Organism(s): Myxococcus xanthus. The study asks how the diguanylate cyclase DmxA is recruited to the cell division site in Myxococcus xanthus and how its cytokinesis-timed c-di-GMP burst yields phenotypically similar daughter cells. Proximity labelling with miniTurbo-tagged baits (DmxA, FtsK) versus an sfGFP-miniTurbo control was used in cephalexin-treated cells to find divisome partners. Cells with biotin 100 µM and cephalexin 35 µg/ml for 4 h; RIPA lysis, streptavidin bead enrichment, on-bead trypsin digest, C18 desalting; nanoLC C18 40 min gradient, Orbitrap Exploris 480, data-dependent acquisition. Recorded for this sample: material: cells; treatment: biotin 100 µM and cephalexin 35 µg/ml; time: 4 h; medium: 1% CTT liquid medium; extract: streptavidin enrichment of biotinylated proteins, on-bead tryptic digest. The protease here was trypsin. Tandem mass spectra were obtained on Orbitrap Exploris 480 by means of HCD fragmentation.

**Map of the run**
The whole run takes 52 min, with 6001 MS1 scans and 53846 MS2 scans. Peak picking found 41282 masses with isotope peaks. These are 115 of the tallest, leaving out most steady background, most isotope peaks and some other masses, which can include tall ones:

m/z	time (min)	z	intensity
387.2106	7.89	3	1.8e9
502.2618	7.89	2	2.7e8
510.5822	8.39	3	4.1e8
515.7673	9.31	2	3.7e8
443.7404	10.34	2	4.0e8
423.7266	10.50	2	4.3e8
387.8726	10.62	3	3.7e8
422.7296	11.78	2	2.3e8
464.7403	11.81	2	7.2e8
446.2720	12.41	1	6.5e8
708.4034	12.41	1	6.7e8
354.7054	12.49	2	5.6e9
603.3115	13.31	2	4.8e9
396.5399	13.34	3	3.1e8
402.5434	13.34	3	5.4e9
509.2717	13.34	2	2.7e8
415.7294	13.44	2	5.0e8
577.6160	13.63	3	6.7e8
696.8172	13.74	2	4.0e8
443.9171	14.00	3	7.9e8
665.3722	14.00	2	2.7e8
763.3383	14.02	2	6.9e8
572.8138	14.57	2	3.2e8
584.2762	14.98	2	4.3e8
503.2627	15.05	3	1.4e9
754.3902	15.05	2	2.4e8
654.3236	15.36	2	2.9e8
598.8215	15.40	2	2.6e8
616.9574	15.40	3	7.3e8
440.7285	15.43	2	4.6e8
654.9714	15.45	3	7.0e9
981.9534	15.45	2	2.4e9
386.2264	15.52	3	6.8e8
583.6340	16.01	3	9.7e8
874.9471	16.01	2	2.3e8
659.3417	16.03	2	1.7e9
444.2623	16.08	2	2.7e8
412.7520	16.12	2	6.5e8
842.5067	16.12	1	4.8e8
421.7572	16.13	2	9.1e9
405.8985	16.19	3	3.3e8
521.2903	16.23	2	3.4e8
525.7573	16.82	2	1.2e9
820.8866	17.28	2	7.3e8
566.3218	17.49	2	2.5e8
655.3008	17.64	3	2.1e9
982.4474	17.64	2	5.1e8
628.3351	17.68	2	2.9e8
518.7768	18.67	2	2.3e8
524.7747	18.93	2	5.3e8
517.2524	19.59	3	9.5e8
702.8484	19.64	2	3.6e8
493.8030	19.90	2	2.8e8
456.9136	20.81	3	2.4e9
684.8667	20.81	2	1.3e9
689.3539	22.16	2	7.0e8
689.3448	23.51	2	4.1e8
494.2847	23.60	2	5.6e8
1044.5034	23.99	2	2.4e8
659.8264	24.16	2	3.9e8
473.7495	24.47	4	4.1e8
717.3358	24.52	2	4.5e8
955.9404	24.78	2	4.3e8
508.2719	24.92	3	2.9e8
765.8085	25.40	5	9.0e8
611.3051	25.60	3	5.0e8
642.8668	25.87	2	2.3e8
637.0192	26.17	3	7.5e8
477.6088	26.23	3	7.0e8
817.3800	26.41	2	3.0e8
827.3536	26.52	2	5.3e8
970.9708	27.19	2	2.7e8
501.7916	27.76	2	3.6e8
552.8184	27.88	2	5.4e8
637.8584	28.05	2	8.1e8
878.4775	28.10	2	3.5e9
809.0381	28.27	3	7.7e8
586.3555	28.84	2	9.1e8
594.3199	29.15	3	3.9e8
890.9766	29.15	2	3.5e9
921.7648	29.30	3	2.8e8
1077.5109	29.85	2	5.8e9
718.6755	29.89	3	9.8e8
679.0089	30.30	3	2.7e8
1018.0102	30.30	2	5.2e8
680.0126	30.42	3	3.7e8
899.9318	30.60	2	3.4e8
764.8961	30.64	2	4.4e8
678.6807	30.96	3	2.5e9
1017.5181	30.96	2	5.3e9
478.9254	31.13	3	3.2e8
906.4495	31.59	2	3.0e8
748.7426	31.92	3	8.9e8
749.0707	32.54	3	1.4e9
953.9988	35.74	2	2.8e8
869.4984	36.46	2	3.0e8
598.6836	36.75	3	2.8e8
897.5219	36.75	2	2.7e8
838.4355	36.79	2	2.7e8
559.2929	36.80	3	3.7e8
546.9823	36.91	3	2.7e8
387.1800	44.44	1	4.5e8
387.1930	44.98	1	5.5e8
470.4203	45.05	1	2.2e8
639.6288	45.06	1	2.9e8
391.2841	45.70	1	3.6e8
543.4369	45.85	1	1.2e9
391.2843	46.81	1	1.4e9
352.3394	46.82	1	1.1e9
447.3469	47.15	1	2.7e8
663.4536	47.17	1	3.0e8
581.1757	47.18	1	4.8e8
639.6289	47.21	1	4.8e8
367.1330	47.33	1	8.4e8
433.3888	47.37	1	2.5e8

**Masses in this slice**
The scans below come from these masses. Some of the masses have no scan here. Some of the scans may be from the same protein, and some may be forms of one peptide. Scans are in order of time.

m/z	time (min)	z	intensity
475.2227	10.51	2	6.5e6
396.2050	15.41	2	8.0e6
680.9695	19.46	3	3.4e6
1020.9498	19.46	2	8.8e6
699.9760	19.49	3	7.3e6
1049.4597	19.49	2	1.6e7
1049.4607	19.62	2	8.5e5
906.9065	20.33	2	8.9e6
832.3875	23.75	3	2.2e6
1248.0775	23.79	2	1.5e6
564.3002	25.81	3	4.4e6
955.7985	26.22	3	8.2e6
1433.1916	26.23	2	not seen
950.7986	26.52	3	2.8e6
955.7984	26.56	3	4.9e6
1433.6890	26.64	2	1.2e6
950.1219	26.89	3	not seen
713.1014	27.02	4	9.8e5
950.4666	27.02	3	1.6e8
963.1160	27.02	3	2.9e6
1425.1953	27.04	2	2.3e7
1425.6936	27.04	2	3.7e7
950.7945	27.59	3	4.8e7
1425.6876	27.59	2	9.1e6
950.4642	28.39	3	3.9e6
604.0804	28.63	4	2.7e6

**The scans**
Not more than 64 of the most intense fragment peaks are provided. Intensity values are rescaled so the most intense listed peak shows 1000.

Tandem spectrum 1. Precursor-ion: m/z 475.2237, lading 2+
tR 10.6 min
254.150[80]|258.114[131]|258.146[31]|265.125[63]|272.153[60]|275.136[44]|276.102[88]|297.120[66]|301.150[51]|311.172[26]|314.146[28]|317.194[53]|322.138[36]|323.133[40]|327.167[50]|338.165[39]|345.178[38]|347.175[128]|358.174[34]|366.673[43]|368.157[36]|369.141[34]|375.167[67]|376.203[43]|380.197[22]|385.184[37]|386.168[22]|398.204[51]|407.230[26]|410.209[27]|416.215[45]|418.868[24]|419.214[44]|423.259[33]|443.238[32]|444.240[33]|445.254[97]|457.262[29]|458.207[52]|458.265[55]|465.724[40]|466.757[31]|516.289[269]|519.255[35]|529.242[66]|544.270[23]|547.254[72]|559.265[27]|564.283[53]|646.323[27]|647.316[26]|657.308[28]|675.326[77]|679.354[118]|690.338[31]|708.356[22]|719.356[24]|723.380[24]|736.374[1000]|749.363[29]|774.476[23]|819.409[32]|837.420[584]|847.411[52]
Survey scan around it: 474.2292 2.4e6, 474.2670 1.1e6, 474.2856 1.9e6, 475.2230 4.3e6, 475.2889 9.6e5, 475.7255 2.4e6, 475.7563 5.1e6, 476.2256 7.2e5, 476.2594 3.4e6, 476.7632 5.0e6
Peak annotations:
  275.14 y3
  276.10 b3
  375.17 b4
  547.25 b6
  675.33 b7
  385.18 y4-H2O
  386.17 y4-NH3
  458.21 b5-H2O
  529.24 b6-H2O
  657.31 b7-H2O
  347.18 a4
  647.32 a7
Sequences that fit:
- MSGVTAQGQA, probability 0.65
- another sequence or form, probability 0.35

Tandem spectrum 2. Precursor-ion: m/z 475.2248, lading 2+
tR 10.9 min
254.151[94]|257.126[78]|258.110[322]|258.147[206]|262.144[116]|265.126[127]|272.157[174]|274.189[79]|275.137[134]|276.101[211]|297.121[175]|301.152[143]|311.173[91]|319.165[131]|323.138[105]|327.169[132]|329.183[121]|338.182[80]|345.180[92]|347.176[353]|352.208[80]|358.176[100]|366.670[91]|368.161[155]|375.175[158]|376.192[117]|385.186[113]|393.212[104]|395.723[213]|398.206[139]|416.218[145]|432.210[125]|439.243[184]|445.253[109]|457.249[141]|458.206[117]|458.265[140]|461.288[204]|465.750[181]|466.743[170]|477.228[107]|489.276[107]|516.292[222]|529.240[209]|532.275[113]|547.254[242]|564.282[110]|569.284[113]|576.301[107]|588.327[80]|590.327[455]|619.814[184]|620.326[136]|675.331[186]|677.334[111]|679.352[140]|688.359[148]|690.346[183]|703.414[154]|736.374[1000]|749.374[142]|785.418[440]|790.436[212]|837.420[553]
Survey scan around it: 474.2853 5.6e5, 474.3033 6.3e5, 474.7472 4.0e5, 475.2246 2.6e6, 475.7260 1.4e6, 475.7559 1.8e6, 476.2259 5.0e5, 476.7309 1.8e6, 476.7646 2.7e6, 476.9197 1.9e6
Peak annotations:
  275.14 y3
  276.10 b3
  375.18 b4
  547.25 b6
  257.13 y3-H2O
  258.11 y3-NH3
  385.19 y4-H2O
  458.21 b5-H2O
  529.24 b6-H2O
  347.18 a4
Sequences that fit:
- MSGVTAQGQA, probability 0.70
- another sequence or form, probability 0.30

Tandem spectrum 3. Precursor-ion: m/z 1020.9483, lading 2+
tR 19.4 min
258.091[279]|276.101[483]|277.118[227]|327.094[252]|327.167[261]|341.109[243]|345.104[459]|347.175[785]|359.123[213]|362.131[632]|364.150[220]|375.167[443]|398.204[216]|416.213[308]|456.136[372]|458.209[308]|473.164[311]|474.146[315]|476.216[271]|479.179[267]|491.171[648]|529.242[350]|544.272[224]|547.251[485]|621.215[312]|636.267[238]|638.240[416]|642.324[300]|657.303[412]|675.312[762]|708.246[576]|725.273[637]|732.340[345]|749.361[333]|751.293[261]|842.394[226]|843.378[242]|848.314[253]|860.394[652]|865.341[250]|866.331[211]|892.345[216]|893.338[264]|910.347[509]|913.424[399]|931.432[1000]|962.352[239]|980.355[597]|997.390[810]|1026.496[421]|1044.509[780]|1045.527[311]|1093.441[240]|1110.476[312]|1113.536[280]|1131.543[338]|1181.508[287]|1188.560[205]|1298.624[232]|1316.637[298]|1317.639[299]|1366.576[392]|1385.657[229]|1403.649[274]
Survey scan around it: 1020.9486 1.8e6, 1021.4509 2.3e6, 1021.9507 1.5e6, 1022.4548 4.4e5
Peak annotations:
  362.13 y3
  491.17 y4
  638.24 y5
  725.27 y6
  910.35 y8
  997.39 y9
  1110.48 y10
  1181.51 y11
  1366.58 y13
  276.10 b3
  375.17 b4
  476.22 b5
  547.25 b6
  675.31 b7
  732.34 b8
  860.39 b9
  931.43 b10
  1044.51 b11
  1131.54 b12
  1188.56 b13
  1316.64 b14
  1403.65 b15
  345.10 y3-NH3
  473.16 y4-H2O
  474.15 y4-NH3
  621.22 y5-NH3
  708.25 y6-NH3
  892.35 y8-H2O
  893.34 y8-NH3
  980.36 y9-NH3
  1093.44 y10-NH3
  258.09 b3-H2O
  458.21 b5-H2O
  529.24 b6-H2O
  657.30 b7-H2O
  842.39 b9-H2O
  843.38 b9-NH3
  913.42 b10-H2O
  1026.50 b11-H2O
  1113.54 b12-H2O
  1298.62 b14-H2O
  1385.66 b15-H2O
  347.18 a4
  277.12 internal FE
  364.15 internal SFE
  479.18 internal SFED
  1317.64 b14 iso1
Sequences that fit:
- MSGVTAQGQALSGQSFEDNN, probability 0.95

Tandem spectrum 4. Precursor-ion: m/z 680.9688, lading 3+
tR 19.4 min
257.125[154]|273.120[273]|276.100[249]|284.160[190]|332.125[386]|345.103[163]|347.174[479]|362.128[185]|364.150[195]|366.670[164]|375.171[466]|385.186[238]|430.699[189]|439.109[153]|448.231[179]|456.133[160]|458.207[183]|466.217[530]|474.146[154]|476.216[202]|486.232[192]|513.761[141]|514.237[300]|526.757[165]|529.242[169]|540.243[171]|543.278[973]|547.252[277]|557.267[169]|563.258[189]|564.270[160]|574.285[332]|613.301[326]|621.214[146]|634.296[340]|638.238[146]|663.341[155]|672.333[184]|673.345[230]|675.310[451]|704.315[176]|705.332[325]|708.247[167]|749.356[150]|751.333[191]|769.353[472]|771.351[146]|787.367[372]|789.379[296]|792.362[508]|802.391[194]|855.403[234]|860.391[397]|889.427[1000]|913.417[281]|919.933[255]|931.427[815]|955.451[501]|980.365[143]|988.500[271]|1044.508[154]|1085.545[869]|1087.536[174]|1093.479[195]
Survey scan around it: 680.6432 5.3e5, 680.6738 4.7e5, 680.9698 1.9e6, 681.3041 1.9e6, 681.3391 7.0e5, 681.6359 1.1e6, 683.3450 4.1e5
Same neutral mass as scan 3, at another charge and at about the same time. Recurring here: scan 3's b5, b6, b7, b9, b10, b11, y3 and y5.
Peak annotations:
  362.13 y3
  638.24 y5
  276.10 b3
  375.17 b4
  476.22 b5
  547.25 b6
  675.31 b7
  860.39 b9
  931.43 b10
  1044.51 b11
  345.10 y3-NH3
  474.15 y4-NH3
  621.21 y5-NH3
  708.25 y6-NH3
  458.21 b5-H2O
  529.24 b6-H2O
  913.42 b10-H2O
  347.17 a4
  257.13 internal AQG
  273.12 internal SGQ
  364.15 internal SFE
Sequences that fit:
- MSGVTAQGQALSGQSFEDNN, probability 0.99

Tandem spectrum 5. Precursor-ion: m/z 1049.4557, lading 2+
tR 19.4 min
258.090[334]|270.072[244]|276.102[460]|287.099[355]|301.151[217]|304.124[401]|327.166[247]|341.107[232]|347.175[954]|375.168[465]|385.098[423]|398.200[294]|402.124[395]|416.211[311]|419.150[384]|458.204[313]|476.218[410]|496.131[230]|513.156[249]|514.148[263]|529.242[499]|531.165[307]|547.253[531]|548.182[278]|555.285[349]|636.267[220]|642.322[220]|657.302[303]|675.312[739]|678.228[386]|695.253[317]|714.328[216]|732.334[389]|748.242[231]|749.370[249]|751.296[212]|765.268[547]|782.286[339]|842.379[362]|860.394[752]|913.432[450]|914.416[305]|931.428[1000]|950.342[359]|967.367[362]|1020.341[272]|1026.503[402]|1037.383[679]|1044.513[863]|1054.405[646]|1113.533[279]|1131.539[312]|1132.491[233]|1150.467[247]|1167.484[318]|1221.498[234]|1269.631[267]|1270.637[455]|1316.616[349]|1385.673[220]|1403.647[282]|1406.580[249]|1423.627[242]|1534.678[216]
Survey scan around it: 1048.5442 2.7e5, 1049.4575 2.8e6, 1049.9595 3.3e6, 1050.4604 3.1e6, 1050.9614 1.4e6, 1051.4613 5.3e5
Relative to scan 4, this peptide measures about 57.01 Da heavier. Recurring here: scan 4's b3, b4, b5, b6, b7, b9, b10 and b11. Shifted by that mass: that scan's y3 to 419.15 (y4 here), y5 to 695.25 (y6 here).
Peak annotations:
  304.12 y3
  419.15 y4
  695.25 y6
  782.29 y7
  967.37 y9
  1054.41 y10
  1167.48 y11
  1423.63 y14
  276.10 b3
  375.17 b4
  476.22 b5
  547.25 b6
  675.31 b7
  732.33 b8
  860.39 b9
  931.43 b10
  1044.51 b11
  1131.54 b12
  1316.62 b14
  1403.65 b15
  287.10 y3-NH3
  402.12 y4-NH3
  531.17 y5-NH3
  678.23 y6-NH3
  765.27 y7-NH3
  950.34 y9-NH3
  1037.38 y10-NH3
  1150.47 y11-NH3
  1221.50 y12-NH3
  1406.58 y14-NH3
  258.09 b3-H2O
  458.20 b5-H2O
  529.24 b6-H2O
  657.30 b7-H2O
  714.33 b8-H2O
  842.38 b9-H2O
  913.43 b10-H2O
  914.42 b10-NH3
  1026.50 b11-H2O
  1113.53 b12-H2O
  1385.67 b15-H2O
  347.18 a4
  301.15 internal TAQ
Sequences that fit:
- MSGVTAQGQALSGQSFEDNNG, probability 0.95

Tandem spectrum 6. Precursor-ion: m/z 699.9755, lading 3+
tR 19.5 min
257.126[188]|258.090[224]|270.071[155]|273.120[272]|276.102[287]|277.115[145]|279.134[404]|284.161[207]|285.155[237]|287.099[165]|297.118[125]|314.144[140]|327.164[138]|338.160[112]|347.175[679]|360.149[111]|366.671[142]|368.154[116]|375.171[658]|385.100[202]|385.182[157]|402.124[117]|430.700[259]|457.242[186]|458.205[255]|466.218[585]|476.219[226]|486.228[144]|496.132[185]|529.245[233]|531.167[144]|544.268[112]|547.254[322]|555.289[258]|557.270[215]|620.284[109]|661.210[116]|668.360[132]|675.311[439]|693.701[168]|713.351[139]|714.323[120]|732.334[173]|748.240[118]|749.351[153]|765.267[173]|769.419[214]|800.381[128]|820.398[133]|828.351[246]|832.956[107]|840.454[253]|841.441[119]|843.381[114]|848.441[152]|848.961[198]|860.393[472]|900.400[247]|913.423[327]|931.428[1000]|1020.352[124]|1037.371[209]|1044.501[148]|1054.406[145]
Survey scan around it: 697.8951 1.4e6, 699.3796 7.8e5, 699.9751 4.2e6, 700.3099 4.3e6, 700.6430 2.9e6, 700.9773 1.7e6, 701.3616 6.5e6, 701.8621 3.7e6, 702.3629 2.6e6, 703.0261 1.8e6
Same neutral mass as scan 5, in a different charge state and at about the same time. Shared peaks include that scan's b5, b6, b7, b8, b9, b10, b11 and y10.
Peak annotations:
  1054.41 y10
  276.10 b3
  375.17 b4
  476.22 b5
  547.25 b6
  675.31 b7
  732.33 b8
  860.39 b9
  931.43 b10
  1044.50 b11
  287.10 y3-NH3
  402.12 y4-NH3
  531.17 y5-NH3
  765.27 y7-NH3
  1037.37 y10-NH3
  258.09 b3-H2O
  458.21 b5-H2O
  529.25 b6-H2O
  714.32 b8-H2O
  913.42 b10-H2O
  347.18 a4
  257.13 internal AQG
  273.12 internal SGQ
  314.14 internal QGQ
  360.15 internal SGQS
  385.18 internal AQGQ
Sequences that fit:
- MSGVTAQGQALSGQSFEDNNG, probability 0.90

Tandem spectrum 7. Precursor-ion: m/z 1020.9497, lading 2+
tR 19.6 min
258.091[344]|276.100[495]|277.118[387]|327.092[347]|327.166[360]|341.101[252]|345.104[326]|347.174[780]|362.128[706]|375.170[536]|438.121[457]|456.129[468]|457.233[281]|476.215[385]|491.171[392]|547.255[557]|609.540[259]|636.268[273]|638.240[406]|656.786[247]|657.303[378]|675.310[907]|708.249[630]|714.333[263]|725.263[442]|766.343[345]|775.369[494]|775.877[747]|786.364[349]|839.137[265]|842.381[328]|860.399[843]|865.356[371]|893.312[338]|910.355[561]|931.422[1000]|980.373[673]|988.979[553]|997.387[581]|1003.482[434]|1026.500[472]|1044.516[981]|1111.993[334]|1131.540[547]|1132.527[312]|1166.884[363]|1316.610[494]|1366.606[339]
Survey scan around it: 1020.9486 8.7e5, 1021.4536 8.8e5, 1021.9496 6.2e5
The same neutral mass as scan 4, at another charge and at about the same time. Recurring here: that scan's b5, b6, b7, b9, b10, b11, y3 and y5.
Peak annotations:
  362.13 y3
  491.17 y4
  638.24 y5
  725.26 y6
  910.36 y8
  997.39 y9
  1366.61 y13
  276.10 b3
  375.17 b4
  476.22 b5
  547.26 b6
  675.31 b7
  860.40 b9
  931.42 b10
  1044.52 b11
  1131.54 b12
  1316.61 b14
  345.10 y3-NH3
  708.25 y6-NH3
  893.31 y8-NH3
  980.37 y9-NH3
  258.09 b3-H2O
  657.30 b7-H2O
  714.33 b8-H2O
  842.38 b9-H2O
  1026.50 b11-H2O
  347.17 a4
  277.12 internal FE
Sequences that fit:
- MSGVTAQGQALSGQSFEDNN, probability 0.98

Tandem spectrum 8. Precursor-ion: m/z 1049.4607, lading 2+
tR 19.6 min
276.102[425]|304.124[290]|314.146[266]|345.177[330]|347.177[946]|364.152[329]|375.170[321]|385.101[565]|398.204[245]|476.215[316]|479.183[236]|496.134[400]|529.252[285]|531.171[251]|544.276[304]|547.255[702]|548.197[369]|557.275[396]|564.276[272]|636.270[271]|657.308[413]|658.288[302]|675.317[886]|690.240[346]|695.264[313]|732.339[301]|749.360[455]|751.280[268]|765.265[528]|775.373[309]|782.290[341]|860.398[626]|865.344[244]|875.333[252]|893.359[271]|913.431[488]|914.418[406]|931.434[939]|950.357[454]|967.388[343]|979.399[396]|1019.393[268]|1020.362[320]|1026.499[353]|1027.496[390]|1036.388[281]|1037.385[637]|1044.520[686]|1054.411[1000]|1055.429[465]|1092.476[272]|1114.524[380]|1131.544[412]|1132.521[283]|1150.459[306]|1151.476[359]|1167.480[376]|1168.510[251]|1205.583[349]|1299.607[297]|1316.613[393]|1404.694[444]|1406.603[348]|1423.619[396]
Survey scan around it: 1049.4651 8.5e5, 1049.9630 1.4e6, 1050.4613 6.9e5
Same neutral mass as scan 6, in a different charge state and at about the same time. Shared peaks include that scan's b5, b6, b7, b8, b9, b10, b11 and y10.
Peak annotations:
  304.12 y3
  548.20 y5
  695.26 y6
  782.29 y7
  967.39 y9
  1054.41 y10
  1167.48 y11
  1423.62 y14
  276.10 b3
  375.17 b4
  476.22 b5
  547.26 b6
  675.32 b7
  732.34 b8
  860.40 b9
  931.43 b10
  1044.52 b11
  1131.54 b12
  1316.61 b14
  531.17 y5-NH3
  765.27 y7-NH3
  950.36 y9-NH3
  1036.39 y10-H2O
  1037.39 y10-NH3
  1150.46 y11-NH3
  1406.60 y14-NH3
  529.25 b6-H2O
  657.31 b7-H2O
  658.29 b7-NH3
  913.43 b10-H2O
  914.42 b10-NH3
  1026.50 b11-H2O
  1027.50 b11-NH3
  1114.52 b12-NH3
  1299.61 b14-NH3
  347.18 a4
  314.15 internal QGQ
  345.18 internal SGVT
  364.15 internal SFE
Sequences that fit:
- MSGVTAQGQALSGQSFEDNNG, probability 0.98

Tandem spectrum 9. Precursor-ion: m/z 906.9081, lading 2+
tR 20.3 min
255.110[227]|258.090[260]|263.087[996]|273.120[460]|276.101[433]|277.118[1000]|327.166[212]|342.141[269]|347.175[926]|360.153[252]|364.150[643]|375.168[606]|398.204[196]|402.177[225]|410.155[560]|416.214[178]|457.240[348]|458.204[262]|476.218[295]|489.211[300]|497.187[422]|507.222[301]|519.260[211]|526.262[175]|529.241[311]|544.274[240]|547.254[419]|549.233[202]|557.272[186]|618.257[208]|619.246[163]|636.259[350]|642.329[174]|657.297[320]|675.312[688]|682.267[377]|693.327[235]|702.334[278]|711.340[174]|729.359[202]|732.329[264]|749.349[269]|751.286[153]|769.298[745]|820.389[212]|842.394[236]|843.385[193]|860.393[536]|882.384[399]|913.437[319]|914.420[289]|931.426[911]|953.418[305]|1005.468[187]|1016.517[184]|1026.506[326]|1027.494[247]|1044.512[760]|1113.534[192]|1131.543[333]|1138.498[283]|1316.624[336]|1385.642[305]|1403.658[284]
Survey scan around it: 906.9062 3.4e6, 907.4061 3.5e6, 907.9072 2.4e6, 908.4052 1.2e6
Relative to scan 3, this peptide measures about 228.08 Da lighter. Recurring here: scan 3's b7, b8, b9, b10, b11, b12, b14 and b15. Moved by the same mass: scan 3's y4 to 263.09 (y2 here), y5 to 410.16 (y3 here), y6 to 497.19 (y4 here), y8 to 682.27 (y6 here), y9 to 769.30 (y7 here).
Peak annotations:
  263.09 y2
  410.16 y3
  497.19 y4
  682.27 y6
  769.30 y7
  882.38 y8
  953.42 y9
  1138.50 y11
  276.10 b3
  375.17 b4
  476.22 b5
  547.25 b6
  675.31 b7
  732.33 b8
  860.39 b9
  931.43 b10
  1044.51 b11
  1131.54 b12
  1316.62 b14
  1403.66 b15
  751.29 y7-H2O
  258.09 b3-H2O
  458.20 b5-H2O
  529.24 b6-H2O
  657.30 b7-H2O
  1026.51 b11-H2O
  1027.49 b11-NH3
  1113.53 b12-H2O
  1385.64 b15-H2O
  347.18 a4
  519.26 a6
  1016.52 a11
  255.11 internal SGQ-H2O
  273.12 internal SGQ
  277.12 internal FE
  360.15 internal SGQS
  364.15 internal SFE
Sequences that fit:
- MSGVTAQGQALSGQSFED, probability 0.99

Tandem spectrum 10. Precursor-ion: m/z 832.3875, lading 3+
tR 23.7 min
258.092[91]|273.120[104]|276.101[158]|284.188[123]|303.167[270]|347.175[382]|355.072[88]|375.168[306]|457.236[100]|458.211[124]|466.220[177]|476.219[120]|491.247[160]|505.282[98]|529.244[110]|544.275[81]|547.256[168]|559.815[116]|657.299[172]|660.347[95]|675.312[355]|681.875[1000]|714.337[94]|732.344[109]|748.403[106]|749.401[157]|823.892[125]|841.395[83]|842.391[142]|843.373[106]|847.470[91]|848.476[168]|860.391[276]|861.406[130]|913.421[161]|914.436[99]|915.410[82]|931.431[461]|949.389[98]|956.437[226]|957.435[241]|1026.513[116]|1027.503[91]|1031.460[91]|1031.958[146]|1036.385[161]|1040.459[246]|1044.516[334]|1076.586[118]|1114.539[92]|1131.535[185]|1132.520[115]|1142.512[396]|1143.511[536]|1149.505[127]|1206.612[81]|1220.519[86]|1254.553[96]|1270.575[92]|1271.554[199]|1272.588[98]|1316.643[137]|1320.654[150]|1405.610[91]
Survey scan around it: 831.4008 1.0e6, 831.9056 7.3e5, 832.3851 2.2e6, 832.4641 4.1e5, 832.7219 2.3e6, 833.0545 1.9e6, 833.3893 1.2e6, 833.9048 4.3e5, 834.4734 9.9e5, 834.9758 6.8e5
Against scan 8, this peptide measures about 397.23 Da heavier. The peaks in common include scan 8's b5, b6, b7, b8, b9, b10, b11 and b12.
Peak annotations:
  303.17 y3
  276.10 b3
  375.17 b4
  476.22 b5
  547.26 b6
  675.31 b7
  732.34 b8
  860.39 b9
  931.43 b10
  1044.52 b11
  1131.54 b12
  1316.64 b14
  258.09 b3-H2O
  458.21 b5-H2O
  529.24 b6-H2O
  657.30 b7-H2O
  714.34 b8-H2O
  842.39 b9-H2O
  843.37 b9-NH3
  913.42 b10-H2O
  1026.51 b11-H2O
  1027.50 b11-NH3
  1114.54 b12-NH3
  347.18 a4
  273.12 internal SGQ
Sequences that fit:
- MSGVTAQGQALSGQSFEDNNGLVAN, probability 0.99

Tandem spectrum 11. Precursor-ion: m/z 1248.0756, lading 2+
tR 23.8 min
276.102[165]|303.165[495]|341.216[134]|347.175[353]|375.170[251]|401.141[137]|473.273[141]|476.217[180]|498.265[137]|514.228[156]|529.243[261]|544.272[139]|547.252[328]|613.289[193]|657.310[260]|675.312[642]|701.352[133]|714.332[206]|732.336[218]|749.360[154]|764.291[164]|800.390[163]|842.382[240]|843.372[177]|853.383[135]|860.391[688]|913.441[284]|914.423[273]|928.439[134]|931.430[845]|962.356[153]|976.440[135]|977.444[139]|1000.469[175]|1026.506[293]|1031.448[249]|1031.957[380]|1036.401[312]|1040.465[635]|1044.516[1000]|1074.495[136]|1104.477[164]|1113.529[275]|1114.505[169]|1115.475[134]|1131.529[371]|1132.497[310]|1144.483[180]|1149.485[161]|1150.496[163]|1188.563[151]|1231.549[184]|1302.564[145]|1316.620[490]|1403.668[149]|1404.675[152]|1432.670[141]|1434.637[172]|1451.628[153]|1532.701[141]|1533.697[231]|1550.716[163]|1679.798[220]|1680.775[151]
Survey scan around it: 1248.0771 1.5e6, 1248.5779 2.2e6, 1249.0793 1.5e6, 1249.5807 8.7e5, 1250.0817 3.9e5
The same neutral mass as scan 10, at another charge and at about the same time. Recurring here: scan 10's b7, b8, b9, b10, b11, b12, b14 and y3.
Peak annotations:
  303.17 y3
  473.27 y5
  701.35 y7
  1451.63 y14
  276.10 b3
  375.17 b4
  476.22 b5
  547.25 b6
  675.31 b7
  732.34 b8
  860.39 b9
  931.43 b10
  1044.52 b11
  1131.53 b12
  1188.56 b13
  1316.62 b14
  1403.67 b15
  1550.72 b16
  1679.80 b17
  1074.50 y10-H2O
  1434.64 y14-NH3
  529.24 b6-H2O
  657.31 b7-H2O
  714.33 b8-H2O
  842.38 b9-H2O
  843.37 b9-NH3
  1026.51 b11-H2O
  1113.53 b12-H2O
  1114.51 b12-NH3
  1532.70 b16-H2O
  1533.70 b16-NH3
  347.18 a4
  341.22 internal GLVA
  401.14 internal DNNG
  1404.68 b15 iso1
Sequences that fit:
- MSGVTAQGQALSGQSFEDNNGLVAN, probability 0.98

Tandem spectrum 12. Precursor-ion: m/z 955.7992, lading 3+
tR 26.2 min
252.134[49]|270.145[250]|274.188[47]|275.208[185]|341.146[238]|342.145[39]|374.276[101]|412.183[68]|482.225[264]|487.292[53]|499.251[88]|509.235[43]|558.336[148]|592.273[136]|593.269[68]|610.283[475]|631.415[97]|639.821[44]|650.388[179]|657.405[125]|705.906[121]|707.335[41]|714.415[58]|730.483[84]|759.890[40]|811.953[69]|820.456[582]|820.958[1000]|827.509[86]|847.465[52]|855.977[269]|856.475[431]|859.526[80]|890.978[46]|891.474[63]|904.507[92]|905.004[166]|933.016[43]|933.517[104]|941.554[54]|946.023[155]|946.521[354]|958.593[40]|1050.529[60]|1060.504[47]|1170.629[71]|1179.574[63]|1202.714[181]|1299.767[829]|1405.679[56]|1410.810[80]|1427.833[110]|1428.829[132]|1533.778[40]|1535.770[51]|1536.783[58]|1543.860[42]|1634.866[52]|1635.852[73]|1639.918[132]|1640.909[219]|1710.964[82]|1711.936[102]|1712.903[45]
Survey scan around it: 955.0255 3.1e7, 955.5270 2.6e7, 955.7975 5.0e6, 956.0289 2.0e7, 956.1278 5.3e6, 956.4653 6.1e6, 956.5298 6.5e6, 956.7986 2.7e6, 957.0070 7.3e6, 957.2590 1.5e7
Peak annotations:
  274.19 y2
  558.34 y5
  657.41 y6
  827.51 y8
  941.55 y9
  1170.63 y11
  1533.78 y14
  1060.50 b11
  1050.53 y20-H2O++
  499.25 b6-CH4SO
Sequences that fit:
- M(ox)SGVTAQGQALSGQSFEDNNGLVANVVR, probability 0.90
Probable second peptide in the scan: TPAPDQPPFVEVGSIVKK (2+), giving b3 270.15, y2 275.21, y3 374.28, b5 482.23, b6 610.28, y6 631.42, b7 707.34, y7 730.48, y8 859.53, y9 958.59, b11 1179.57, y11 1202.71, y12 1299.77, y13 1427.83, b15 1535.77

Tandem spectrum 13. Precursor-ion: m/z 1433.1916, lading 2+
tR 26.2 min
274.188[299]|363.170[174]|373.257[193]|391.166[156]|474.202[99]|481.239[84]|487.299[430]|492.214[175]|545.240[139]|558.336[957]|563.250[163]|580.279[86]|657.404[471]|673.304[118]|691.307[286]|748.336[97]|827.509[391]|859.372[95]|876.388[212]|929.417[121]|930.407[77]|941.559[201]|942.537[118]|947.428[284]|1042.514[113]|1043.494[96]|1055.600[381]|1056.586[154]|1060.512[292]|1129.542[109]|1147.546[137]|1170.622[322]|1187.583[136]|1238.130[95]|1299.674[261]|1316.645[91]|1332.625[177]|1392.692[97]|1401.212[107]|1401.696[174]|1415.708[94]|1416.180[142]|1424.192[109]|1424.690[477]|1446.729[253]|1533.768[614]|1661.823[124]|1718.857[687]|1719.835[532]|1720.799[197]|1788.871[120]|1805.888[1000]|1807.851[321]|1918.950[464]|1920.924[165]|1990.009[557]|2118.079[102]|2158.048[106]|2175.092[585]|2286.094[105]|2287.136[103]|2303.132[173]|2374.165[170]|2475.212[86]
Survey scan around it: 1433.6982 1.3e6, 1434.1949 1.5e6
The same neutral mass as scan 12, in a different charge state and at about the same time. The peaks in common include scan 12's b11, y2, y5, y6, y8, y9, y11 and y14.
Peak annotations:
  274.19 y2
  373.26 y3
  487.30 y4
  558.34 y5
  657.40 y6
  827.51 y8
  941.56 y9
  1055.60 y10
  1170.62 y11
  1299.67 y12
  1446.73 y13
  1533.77 y14
  1661.82 y15
  1718.86 y16
  1805.89 y17
  1918.95 y18
  1990.01 y19
  2118.08 y20
  2175.09 y21
  2303.13 y22
  2374.17 y23
  1187.58 y23++
  2475.21 y24
  1238.13 y24++
  391.17 b4
  492.21 b5
  563.25 b6
  691.31 b7
  748.34 b8
  876.39 b9
  947.43 b10
  1060.51 b11
  1147.55 b12
  1332.63 b14
  1788.87 y17-NH3
  2158.05 y21-NH3
  2286.09 y22-NH3
  474.20 b5-H2O
  545.24 b6-H2O
  673.30 b7-H2O
  859.37 b9-NH3
  929.42 b10-H2O
  930.41 b10-NH3
  1042.51 b11-H2O
  1043.49 b11-NH3
  1129.54 b12-H2O
  363.17 a4
  1424.19 parent-H2O++
  1424.69 parent-NH3++
Sequences that fit:
- M(ox)SGVTAQGQALSGQSFEDNNGLVANVVR, probability 0.95

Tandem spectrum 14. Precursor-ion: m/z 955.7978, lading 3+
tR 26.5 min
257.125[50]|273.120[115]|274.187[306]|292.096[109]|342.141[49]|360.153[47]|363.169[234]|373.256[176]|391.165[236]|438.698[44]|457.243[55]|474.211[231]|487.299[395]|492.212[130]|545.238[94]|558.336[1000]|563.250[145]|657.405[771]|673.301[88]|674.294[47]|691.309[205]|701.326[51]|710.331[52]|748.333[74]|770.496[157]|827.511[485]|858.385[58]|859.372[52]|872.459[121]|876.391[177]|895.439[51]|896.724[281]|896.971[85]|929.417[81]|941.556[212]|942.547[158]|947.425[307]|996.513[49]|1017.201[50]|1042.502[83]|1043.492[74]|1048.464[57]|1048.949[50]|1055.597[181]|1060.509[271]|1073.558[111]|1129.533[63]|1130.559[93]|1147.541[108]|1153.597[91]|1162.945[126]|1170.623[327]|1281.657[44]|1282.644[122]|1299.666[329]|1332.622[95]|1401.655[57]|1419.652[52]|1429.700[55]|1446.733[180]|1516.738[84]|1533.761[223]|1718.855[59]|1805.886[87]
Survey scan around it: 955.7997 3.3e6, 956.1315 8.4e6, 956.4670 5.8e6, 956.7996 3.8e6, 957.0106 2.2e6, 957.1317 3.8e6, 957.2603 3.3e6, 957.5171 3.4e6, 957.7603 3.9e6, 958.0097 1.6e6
The same neutral mass as scan 13, at another charge and at about the same time. Shared peaks include that scan's y9, y10, y11, y12, y13, y14, y16 and y17.
Peak annotations:
  274.19 y2
  373.26 y3
  487.30 y4
  558.34 y5
  657.41 y6
  770.50 y7
  827.51 y8
  941.56 y9
  1055.60 y10
  1170.62 y11
  1299.67 y12
  1446.73 y13
  1533.76 y14
  1718.86 y16
  1805.89 y17
  292.10 b3
  391.17 b4
  492.21 b5
  563.25 b6
  691.31 b7
  748.33 b8
  876.39 b9
  947.43 b10
  1060.51 b11
  1147.54 b12
  1332.62 b14
  1419.65 b15
  1153.60 y11-NH3
  1281.66 y12-H2O
  1282.64 y12-NH3
  1429.70 y13-NH3
  1516.74 y14-NH3
  545.24 b6-H2O
  673.30 b7-H2O
  858.39 b9-H2O
  929.42 b10-H2O
  996.51 b11-CH4SO
  1042.50 b11-H2O
  1043.49 b11-NH3
  1129.53 b12-H2O
  1401.66 b15-H2O
  363.17 a4
  257.13 internal AQG
  273.12 internal SGQ
  360.15 internal SGQS
Sequences that fit:
- M(ox)SGVTAQGQALSGQSFEDNNGLVANVVR, probability 0.99

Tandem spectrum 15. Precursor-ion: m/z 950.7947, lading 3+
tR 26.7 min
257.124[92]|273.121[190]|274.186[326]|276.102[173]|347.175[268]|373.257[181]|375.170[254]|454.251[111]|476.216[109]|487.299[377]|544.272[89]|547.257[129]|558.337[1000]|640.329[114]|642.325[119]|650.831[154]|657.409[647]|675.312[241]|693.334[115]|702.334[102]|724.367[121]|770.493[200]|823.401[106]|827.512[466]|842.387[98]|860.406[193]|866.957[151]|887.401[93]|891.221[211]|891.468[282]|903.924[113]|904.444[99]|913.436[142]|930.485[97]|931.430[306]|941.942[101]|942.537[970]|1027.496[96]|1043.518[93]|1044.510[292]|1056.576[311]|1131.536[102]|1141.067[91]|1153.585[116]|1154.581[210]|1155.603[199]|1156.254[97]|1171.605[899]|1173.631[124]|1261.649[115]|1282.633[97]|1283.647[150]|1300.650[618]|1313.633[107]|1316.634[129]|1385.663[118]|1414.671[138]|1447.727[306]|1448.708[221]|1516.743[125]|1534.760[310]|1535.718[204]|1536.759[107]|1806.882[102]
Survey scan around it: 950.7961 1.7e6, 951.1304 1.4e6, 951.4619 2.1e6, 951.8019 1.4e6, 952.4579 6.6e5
Compared with scan 13, the neutral mass is about 15.01 Da lighter. The peaks in common include scan 13's y2, y3, y4, y5, y6 and y8.
Peak annotations:
  274.19 y2
  373.26 y3
  487.30 y4
  558.34 y5
  657.41 y6
  770.49 y7
  827.51 y8
  942.54 y9
  1056.58 y10
  1171.61 y11
  1300.65 y12
  650.83 y12++
  1447.73 y13
  724.37 y13++
  1534.76 y14
  1806.88 y17
  903.92 y17++
  276.10 b3
  375.17 b4
  476.22 b5
  547.26 b6
  675.31 b7
  860.41 b9
  931.43 b10
  1044.51 b11
  1131.54 b12
  1316.63 b14
  1153.59 y11-H2O
  1154.58 y11-NH3
  1282.63 y12-H2O
  1283.65 y12-NH3
  642.33 y12-NH3++
  1516.74 y14-H2O
  823.40 y15-NH3++
  842.39 b9-H2O
  913.44 b10-H2O
  1027.50 b11-NH3
  1385.66 b15-H2O
  347.18 a4
  257.12 internal AQG
  273.12 internal SGQ
Sequences that fit:
- MSGVTAQGQALSGQSFEDNN(deam)GLVANVVR, probability 0.99

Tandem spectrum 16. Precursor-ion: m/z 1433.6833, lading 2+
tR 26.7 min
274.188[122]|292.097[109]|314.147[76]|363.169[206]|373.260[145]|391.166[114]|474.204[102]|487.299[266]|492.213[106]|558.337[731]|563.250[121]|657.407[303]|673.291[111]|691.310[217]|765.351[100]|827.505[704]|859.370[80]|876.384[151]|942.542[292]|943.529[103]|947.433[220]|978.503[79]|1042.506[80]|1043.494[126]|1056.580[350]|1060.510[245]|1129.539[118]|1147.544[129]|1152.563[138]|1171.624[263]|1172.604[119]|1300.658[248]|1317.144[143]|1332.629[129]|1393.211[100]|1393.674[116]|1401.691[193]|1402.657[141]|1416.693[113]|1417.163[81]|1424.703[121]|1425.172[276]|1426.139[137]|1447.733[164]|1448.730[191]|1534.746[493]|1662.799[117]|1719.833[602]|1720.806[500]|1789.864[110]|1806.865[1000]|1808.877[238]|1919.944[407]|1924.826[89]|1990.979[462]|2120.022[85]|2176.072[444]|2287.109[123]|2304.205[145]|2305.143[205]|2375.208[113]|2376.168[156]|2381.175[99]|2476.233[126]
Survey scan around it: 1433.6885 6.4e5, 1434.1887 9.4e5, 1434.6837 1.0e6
Against scan 12, the neutral mass is about 0.98 Da heavier. Recurring here: that scan's b11, y2, y5, y6 and y8. Moved by the same mass: that scan's y9 to 942.54, y11 to 1171.62, y14 to 1534.75.
Peak annotations:
  274.19 y2
  373.26 y3
  487.30 y4
  558.34 y5
  657.41 y6
  827.51 y8
  942.54 y9
  1056.58 y10
  1171.62 y11
  1300.66 y12
  1447.73 y13
  1534.75 y14
  1662.80 y15
  1719.83 y16
  1806.87 y17
  1919.94 y18
  1990.98 y19
  2176.07 y21
  1152.56 y22++
  2476.23 y24
  292.10 b3
  391.17 b4
  492.21 b5
  563.25 b6
  691.31 b7
  876.38 b9
  947.43 b10
  1060.51 b11
  1147.54 b12
  1332.63 b14
  1924.83 b19
  1789.86 y17-NH3
  2287.11 y22-NH3
  474.20 b5-H2O
  673.29 b7-H2O
  859.37 b9-NH3
  1042.51 b11-H2O
  1043.49 b11-NH3
  1129.54 b12-H2O
  363.17 a4
  1401.69 parent-CH4SO++
  1424.70 parent-H2O++
  1425.17 parent-NH3++
  314.15 internal QGQ
  1448.73 y13 iso1
Sequences that fit:
- M(ox)SGVTAQGQALSGQSFEDNN(deam)GLVANVVR, probability 0.98

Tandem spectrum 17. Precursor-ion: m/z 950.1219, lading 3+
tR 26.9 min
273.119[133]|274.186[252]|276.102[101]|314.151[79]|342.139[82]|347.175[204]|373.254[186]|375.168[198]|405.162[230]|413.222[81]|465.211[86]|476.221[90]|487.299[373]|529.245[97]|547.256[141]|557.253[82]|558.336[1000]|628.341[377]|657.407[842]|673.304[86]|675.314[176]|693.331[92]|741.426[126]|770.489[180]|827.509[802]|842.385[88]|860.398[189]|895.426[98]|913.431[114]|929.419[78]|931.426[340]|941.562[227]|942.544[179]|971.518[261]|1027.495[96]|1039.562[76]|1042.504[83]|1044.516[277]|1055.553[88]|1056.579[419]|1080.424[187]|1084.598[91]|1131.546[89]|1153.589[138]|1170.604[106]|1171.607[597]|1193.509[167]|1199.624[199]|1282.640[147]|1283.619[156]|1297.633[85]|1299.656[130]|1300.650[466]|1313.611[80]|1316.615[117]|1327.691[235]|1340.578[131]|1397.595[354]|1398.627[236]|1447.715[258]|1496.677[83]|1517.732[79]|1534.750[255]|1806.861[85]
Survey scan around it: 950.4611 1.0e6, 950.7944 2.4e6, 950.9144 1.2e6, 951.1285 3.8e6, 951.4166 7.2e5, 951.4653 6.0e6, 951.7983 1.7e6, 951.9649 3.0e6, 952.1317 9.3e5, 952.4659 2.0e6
Peak annotations: nothing assigned
Sequences that fit: unassigned

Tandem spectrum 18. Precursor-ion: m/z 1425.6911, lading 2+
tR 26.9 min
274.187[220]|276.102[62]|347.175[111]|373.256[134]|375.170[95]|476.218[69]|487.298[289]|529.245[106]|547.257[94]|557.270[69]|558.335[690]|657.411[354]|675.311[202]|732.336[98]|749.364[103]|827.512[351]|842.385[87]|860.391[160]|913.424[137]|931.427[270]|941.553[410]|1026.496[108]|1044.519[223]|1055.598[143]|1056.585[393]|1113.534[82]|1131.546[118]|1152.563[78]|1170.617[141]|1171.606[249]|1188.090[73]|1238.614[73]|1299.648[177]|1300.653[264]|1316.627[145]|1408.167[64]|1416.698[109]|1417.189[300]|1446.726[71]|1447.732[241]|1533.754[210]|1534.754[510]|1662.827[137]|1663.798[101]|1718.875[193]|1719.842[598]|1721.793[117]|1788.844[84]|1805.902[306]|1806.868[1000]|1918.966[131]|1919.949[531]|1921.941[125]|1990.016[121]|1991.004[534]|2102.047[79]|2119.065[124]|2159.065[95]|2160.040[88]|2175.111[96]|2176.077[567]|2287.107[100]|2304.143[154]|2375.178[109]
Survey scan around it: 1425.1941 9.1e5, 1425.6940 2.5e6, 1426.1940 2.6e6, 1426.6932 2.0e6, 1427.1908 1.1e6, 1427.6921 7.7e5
The same neutral mass as scan 15, in a different charge state and at about the same time. A modification may sit on another residue here, which would move the fragments between the two sites. Shared peaks include that scan's y6, y8, y10, y11, y12, y13, y14 and y17.
Peak annotations:
  274.19 y2
  373.26 y3
  487.30 y4
  558.34 y5
  657.41 y6
  827.51 y8
  941.55 y9
  1056.59 y10
  1171.61 y11
  1300.65 y12
  1447.73 y13
  1534.75 y14
  1662.83 y15
  1719.84 y16
  1806.87 y17
  1919.95 y18
  1991.00 y19
  2119.07 y20
  2176.08 y21
  2304.14 y22
  1152.56 y22++
  2375.18 y23
  1188.09 y23++
  1238.61 y24++
  276.10 b3
  375.17 b4
  476.22 b5
  547.26 b6
  675.31 b7
  732.34 b8
  860.39 b9
  931.43 b10
  1044.52 b11
  1131.55 b12
  1316.63 b14
  1788.84 y17-H2O
  2102.05 y20-NH3
  2159.07 y21-NH3
  2287.11 y22-NH3
  529.25 b6-H2O
  842.39 b9-H2O
  913.42 b10-H2O
  1026.50 b11-H2O
  1113.53 b12-H2O
  347.18 a4
  1416.70 parent-H2O++
  1417.19 parent-NH3++
Sequences that fit:
- MSGVTAQGQALSGQSFEDN(deam)NGLVANVVR, probability 0.75
- MSGVTAQGQALSGQSFEDNN(deam)GLVANVVR, probability 0.20
Localization is not certain.

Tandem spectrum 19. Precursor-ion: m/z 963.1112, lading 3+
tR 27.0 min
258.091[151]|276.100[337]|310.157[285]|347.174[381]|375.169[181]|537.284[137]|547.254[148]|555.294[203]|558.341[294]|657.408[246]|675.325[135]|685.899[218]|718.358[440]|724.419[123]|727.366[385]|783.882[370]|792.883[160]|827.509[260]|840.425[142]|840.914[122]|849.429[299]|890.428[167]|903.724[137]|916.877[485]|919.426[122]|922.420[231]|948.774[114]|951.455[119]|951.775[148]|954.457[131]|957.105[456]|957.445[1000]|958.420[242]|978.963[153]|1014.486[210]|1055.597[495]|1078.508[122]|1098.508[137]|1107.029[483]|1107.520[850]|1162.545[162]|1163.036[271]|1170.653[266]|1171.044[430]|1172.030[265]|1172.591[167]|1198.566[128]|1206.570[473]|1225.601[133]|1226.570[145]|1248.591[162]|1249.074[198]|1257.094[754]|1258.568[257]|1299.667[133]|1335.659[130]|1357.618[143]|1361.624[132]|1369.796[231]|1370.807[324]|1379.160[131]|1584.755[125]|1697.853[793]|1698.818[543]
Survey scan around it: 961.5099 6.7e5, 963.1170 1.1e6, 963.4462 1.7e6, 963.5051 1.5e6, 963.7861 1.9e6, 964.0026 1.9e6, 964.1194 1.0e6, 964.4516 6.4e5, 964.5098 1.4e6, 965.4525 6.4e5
Peak annotations:
  558.34 y5
  657.41 y6
  827.51 y8
  1055.60 y10
  922.42 y17++
  978.96 y18++
  1014.49 y19++
  1078.51 y20++
  1107.03 y21++
  1171.04 y22++
  1206.57 y23++
  1257.09 y24++
  890.43 y26+++
  276.10 b3
  375.17 b4
  547.25 b6
  675.33 b7
  1098.51 y21-NH3++
  1162.55 y22-NH3++
  1248.59 y24-NH3++
  258.09 b3-H2O
  347.17 a4
  957.11 parent-H2O+++
  957.45 parent-NH3+++
Sequences that fit:
- MSGVTAQGQALSGQSFEDNNGLVANVVR, carrying a calcium ion in place of two protons (+37.947 Da) at an undetermined site, probability 0.40
- another sequence or form, probability 0.60

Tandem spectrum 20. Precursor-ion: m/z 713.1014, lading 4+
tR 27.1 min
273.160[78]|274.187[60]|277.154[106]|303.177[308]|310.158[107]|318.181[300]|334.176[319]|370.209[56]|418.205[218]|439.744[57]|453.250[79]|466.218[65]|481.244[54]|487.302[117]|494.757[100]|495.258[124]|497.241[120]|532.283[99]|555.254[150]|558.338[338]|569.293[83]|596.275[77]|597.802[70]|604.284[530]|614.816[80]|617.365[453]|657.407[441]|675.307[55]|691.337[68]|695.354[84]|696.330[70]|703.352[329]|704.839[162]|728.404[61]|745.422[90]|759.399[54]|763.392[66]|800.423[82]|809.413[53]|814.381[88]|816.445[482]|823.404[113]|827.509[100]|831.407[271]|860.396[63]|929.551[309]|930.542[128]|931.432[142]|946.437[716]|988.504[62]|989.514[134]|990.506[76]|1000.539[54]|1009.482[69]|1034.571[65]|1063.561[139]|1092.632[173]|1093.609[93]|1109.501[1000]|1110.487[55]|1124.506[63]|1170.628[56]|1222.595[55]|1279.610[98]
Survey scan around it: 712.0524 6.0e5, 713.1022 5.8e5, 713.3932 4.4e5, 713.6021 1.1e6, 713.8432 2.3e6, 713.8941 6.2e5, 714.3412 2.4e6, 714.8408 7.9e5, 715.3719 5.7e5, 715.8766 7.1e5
Relative to scan 15, this peptide measures about 0.99 Da lighter. Recurring here: that scan's b7, b9, b10, y2, y4, y5, y6 and y8. Moved by the same mass: scan 15's y11 to 1170.63.
Peak annotations:
  274.19 y2
  487.30 y4
  558.34 y5
  657.41 y6
  827.51 y8
  1170.63 y11
  831.41 y15++
  675.31 b7
  860.40 b9
  931.43 b10
Sequences that fit:
- MSGVTAQGQALSGQSFEDNNGLVANVVR, probability 0.90
Probable second peptide in the scan: GYLYIAQPPLYK (2+), giving b3 334.18, b4 497.24, y5 617.37, y6 745.42, y8 929.55

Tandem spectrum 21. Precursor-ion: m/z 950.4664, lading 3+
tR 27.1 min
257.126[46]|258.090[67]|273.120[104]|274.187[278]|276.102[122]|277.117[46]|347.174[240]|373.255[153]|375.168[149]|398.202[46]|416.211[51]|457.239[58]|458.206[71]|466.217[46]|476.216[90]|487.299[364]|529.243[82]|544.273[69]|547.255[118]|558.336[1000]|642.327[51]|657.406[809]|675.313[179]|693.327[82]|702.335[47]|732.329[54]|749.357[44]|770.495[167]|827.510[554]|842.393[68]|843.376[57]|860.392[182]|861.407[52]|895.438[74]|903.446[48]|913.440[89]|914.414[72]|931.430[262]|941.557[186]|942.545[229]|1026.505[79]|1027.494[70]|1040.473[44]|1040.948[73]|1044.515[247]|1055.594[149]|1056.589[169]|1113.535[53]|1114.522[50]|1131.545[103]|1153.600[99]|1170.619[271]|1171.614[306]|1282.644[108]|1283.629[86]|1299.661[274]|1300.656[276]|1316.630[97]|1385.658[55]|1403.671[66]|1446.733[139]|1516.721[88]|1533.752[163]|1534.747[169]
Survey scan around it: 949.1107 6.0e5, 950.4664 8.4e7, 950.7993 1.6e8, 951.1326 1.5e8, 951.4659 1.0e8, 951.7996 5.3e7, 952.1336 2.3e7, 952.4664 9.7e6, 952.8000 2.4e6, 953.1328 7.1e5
Same neutral mass as scan 20, at another charge and at about the same time. The peaks in common include that scan's b9, b10, y2, y4, y5, y6, y8 and y11.
Peak annotations:
  274.19 y2
  373.26 y3
  487.30 y4
  558.34 y5
  657.41 y6
  770.50 y7
  827.51 y8
  941.56 y9
  1055.59 y10
  1170.62 y11
  1299.66 y12
  1446.73 y13
  1533.75 y14
  903.45 y17++
  276.10 b3
  375.17 b4
  476.22 b5
  547.26 b6
  675.31 b7
  732.33 b8
  860.39 b9
  931.43 b10
  1044.52 b11
  1131.55 b12
  1316.63 b14
  1403.67 b15
  1153.60 y11-NH3
  1282.64 y12-NH3
  1516.72 y14-NH3
  258.09 b3-H2O
  458.21 b5-H2O
  529.24 b6-H2O
  842.39 b9-H2O
  843.38 b9-NH3
  914.41 b10-NH3
  1026.51 b11-H2O
  1027.49 b11-NH3
  1113.54 b12-H2O
  1114.52 b12-NH3
  1385.66 b15-H2O
  347.17 a4
  257.13 internal AQG
  273.12 internal SGQ
  277.12 internal FE
  1056.59 y10 iso1
  1171.61 y11 iso1
  1300.66 y12 iso1
  1534.75 y14 iso1
Sequences that fit:
- MSGVTAQGQALSGQSFEDNNGLVANVVR, probability 0.99

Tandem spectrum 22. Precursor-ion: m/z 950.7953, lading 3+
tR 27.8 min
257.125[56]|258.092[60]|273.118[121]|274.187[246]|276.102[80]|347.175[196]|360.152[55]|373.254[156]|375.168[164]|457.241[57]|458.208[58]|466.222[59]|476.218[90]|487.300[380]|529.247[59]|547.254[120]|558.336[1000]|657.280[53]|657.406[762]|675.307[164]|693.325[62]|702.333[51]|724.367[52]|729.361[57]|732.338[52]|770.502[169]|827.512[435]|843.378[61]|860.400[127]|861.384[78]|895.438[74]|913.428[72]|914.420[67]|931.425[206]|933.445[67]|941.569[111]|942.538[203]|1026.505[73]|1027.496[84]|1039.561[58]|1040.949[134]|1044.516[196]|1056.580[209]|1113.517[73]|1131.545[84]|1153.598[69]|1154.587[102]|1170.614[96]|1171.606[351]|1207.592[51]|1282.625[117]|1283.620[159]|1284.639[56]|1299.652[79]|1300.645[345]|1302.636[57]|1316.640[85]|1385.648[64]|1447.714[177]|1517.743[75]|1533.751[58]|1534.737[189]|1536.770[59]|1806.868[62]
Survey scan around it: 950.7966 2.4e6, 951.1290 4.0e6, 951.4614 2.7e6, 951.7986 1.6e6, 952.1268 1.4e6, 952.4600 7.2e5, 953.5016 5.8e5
Same precursor as scan 15. Shared peaks include that scan's y9, y10, y11, y12, y13, y13++, y14 and y17.
Peak annotations:
  274.19 y2
  373.25 y3
  487.30 y4
  558.34 y5
  657.41 y6
  827.51 y8
  942.54 y9
  1056.58 y10
  1171.61 y11
  1300.65 y12
  1447.71 y13
  724.37 y13++
  1534.74 y14
  1806.87 y17
  276.10 b3
  375.17 b4
  476.22 b5
  547.25 b6
  675.31 b7
  732.34 b8
  860.40 b9
  931.43 b10
  1044.52 b11
  1131.55 b12
  1316.64 b14
  1039.56 y10-NH3
  1153.60 y11-H2O
  1154.59 y11-NH3
  1282.63 y12-H2O
  1283.62 y12-NH3
  1517.74 y14-NH3
  258.09 b3-H2O
  458.21 b5-H2O
  529.25 b6-H2O
  843.38 b9-NH3
  913.43 b10-H2O
  1026.51 b11-H2O
  1027.50 b11-NH3
  1385.65 b15-H2O
  347.18 a4
  257.13 internal AQG
  273.12 internal SGQ
  360.15 internal SGQS
Sequences that fit:
- MSGVTAQGQALSGQSFEDNN(deam)GLVANVVR, probability 0.98

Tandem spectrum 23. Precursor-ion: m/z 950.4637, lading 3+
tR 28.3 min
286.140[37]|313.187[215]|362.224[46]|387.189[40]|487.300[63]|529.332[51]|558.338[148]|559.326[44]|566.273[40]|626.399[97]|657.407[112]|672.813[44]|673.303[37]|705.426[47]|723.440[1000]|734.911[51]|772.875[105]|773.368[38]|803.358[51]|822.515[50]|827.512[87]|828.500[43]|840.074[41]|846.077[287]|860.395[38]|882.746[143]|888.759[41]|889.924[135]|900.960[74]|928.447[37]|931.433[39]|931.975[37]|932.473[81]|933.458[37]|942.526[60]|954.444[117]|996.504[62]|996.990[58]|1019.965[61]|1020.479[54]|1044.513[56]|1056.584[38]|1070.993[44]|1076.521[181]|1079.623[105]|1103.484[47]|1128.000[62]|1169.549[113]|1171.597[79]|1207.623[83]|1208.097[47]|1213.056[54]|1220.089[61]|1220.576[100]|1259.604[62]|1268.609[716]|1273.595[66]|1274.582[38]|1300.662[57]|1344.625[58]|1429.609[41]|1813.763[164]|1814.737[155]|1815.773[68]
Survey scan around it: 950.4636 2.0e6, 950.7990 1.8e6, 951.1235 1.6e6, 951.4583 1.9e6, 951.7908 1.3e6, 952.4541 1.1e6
Same neutral mass as scan 20, at another charge. The peaks in common include scan 20's b9, b10, y4, y5, y6 and y8.
Peak annotations:
  487.30 y4
  558.34 y5
  657.41 y6
  827.51 y8
  860.40 b9
  931.43 b10
  1044.51 b11
Sequences that fit:
- MSGVTAQGQALSGQSFEDNNGLVANVVR, probability 0.90
- LAQPTWC(cam)EC(cam)YANFKEQVPPPLTAK at M+1, probability 0.10
Different peptides fit this precursor.

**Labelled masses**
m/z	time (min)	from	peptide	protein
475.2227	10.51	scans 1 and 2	MSGVTAQGQA (uncertain)	diguanylate cyclase (Q1D632), if the peptide is right
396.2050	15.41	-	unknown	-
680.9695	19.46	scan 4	MSGVTAQGQALSGQSFEDNN	diguanylate cyclase (Q1D632)
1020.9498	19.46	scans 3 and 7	MSGVTAQGQALSGQSFEDNN	diguanylate cyclase (Q1D632)
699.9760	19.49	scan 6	MSGVTAQGQALSGQSFEDNNG	diguanylate cyclase (Q1D632)
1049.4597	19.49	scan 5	MSGVTAQGQALSGQSFEDNNG	diguanylate cyclase (Q1D632)
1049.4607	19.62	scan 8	MSGVTAQGQALSGQSFEDNNG	diguanylate cyclase (Q1D632)
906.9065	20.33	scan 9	MSGVTAQGQALSGQSFED	diguanylate cyclase (Q1D632)
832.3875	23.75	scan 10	MSGVTAQGQALSGQSFEDNNGLVAN	diguanylate cyclase (Q1D632)
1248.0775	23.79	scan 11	MSGVTAQGQALSGQSFEDNNGLVAN	diguanylate cyclase (Q1D632)
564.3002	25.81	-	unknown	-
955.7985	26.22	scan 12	M(ox)SGVTAQGQALSGQSFEDNNGLVANVVR	diguanylate cyclase (Q1D632)
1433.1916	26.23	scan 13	M(ox)SGVTAQGQALSGQSFEDNNGLVANVVR	diguanylate cyclase (Q1D632)
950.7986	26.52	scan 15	MSGVTAQGQALSGQSFEDNN(deam)GLVANVVR	diguanylate cyclase (Q1D632)
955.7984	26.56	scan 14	M(ox)SGVTAQGQALSGQSFEDNNGLVANVVR	diguanylate cyclase (Q1D632)
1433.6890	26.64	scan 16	M(ox)SGVTAQGQALSGQSFEDNN(deam)GLVANVVR	diguanylate cyclase (Q1D632)
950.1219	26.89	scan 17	unknown	-
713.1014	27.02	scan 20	MSGVTAQGQALSGQSFEDNNGLVANVVR	diguanylate cyclase (Q1D632)
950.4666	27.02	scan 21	MSGVTAQGQALSGQSFEDNNGLVANVVR	diguanylate cyclase (Q1D632)
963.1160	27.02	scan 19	MSGVTAQGQALSGQSFEDNNGLVANVVR + a calcium ion in place of two protons (+37.947 Da) (site open) (only a guess)	diguanylate cyclase (Q1D632), if the peptide is right
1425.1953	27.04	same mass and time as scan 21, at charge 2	MSGVTAQGQALSGQSFEDNNGLVANVVR	diguanylate cyclase (Q1D632)
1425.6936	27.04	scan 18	MSGVTAQGQALSGQSFEDN(deam)NGLVANVVR (site uncertain)	diguanylate cyclase (Q1D632)
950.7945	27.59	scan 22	MSGVTAQGQALSGQSFEDNN(deam)GLVANVVR	diguanylate cyclase (Q1D632)
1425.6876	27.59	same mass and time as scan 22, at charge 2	MSGVTAQGQALSGQSFEDNN(deam)GLVANVVR	diguanylate cyclase (Q1D632)
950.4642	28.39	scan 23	MSGVTAQGQALSGQSFEDNNGLVANVVR	diguanylate cyclase (Q1D632)
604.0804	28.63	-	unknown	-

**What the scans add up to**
- Scans 3, 4, 5, 6, 7, 8, 9, 10, 11, 12, 13, 14, 15, 16, 18, 20, 21, 22 and 23: 5 peptides of diguanylate cyclase (MXAN_3705, Q1D632). These scans cover residues 418-445 of its 710 residues. Scans 1, 2 and 19 may belong here too.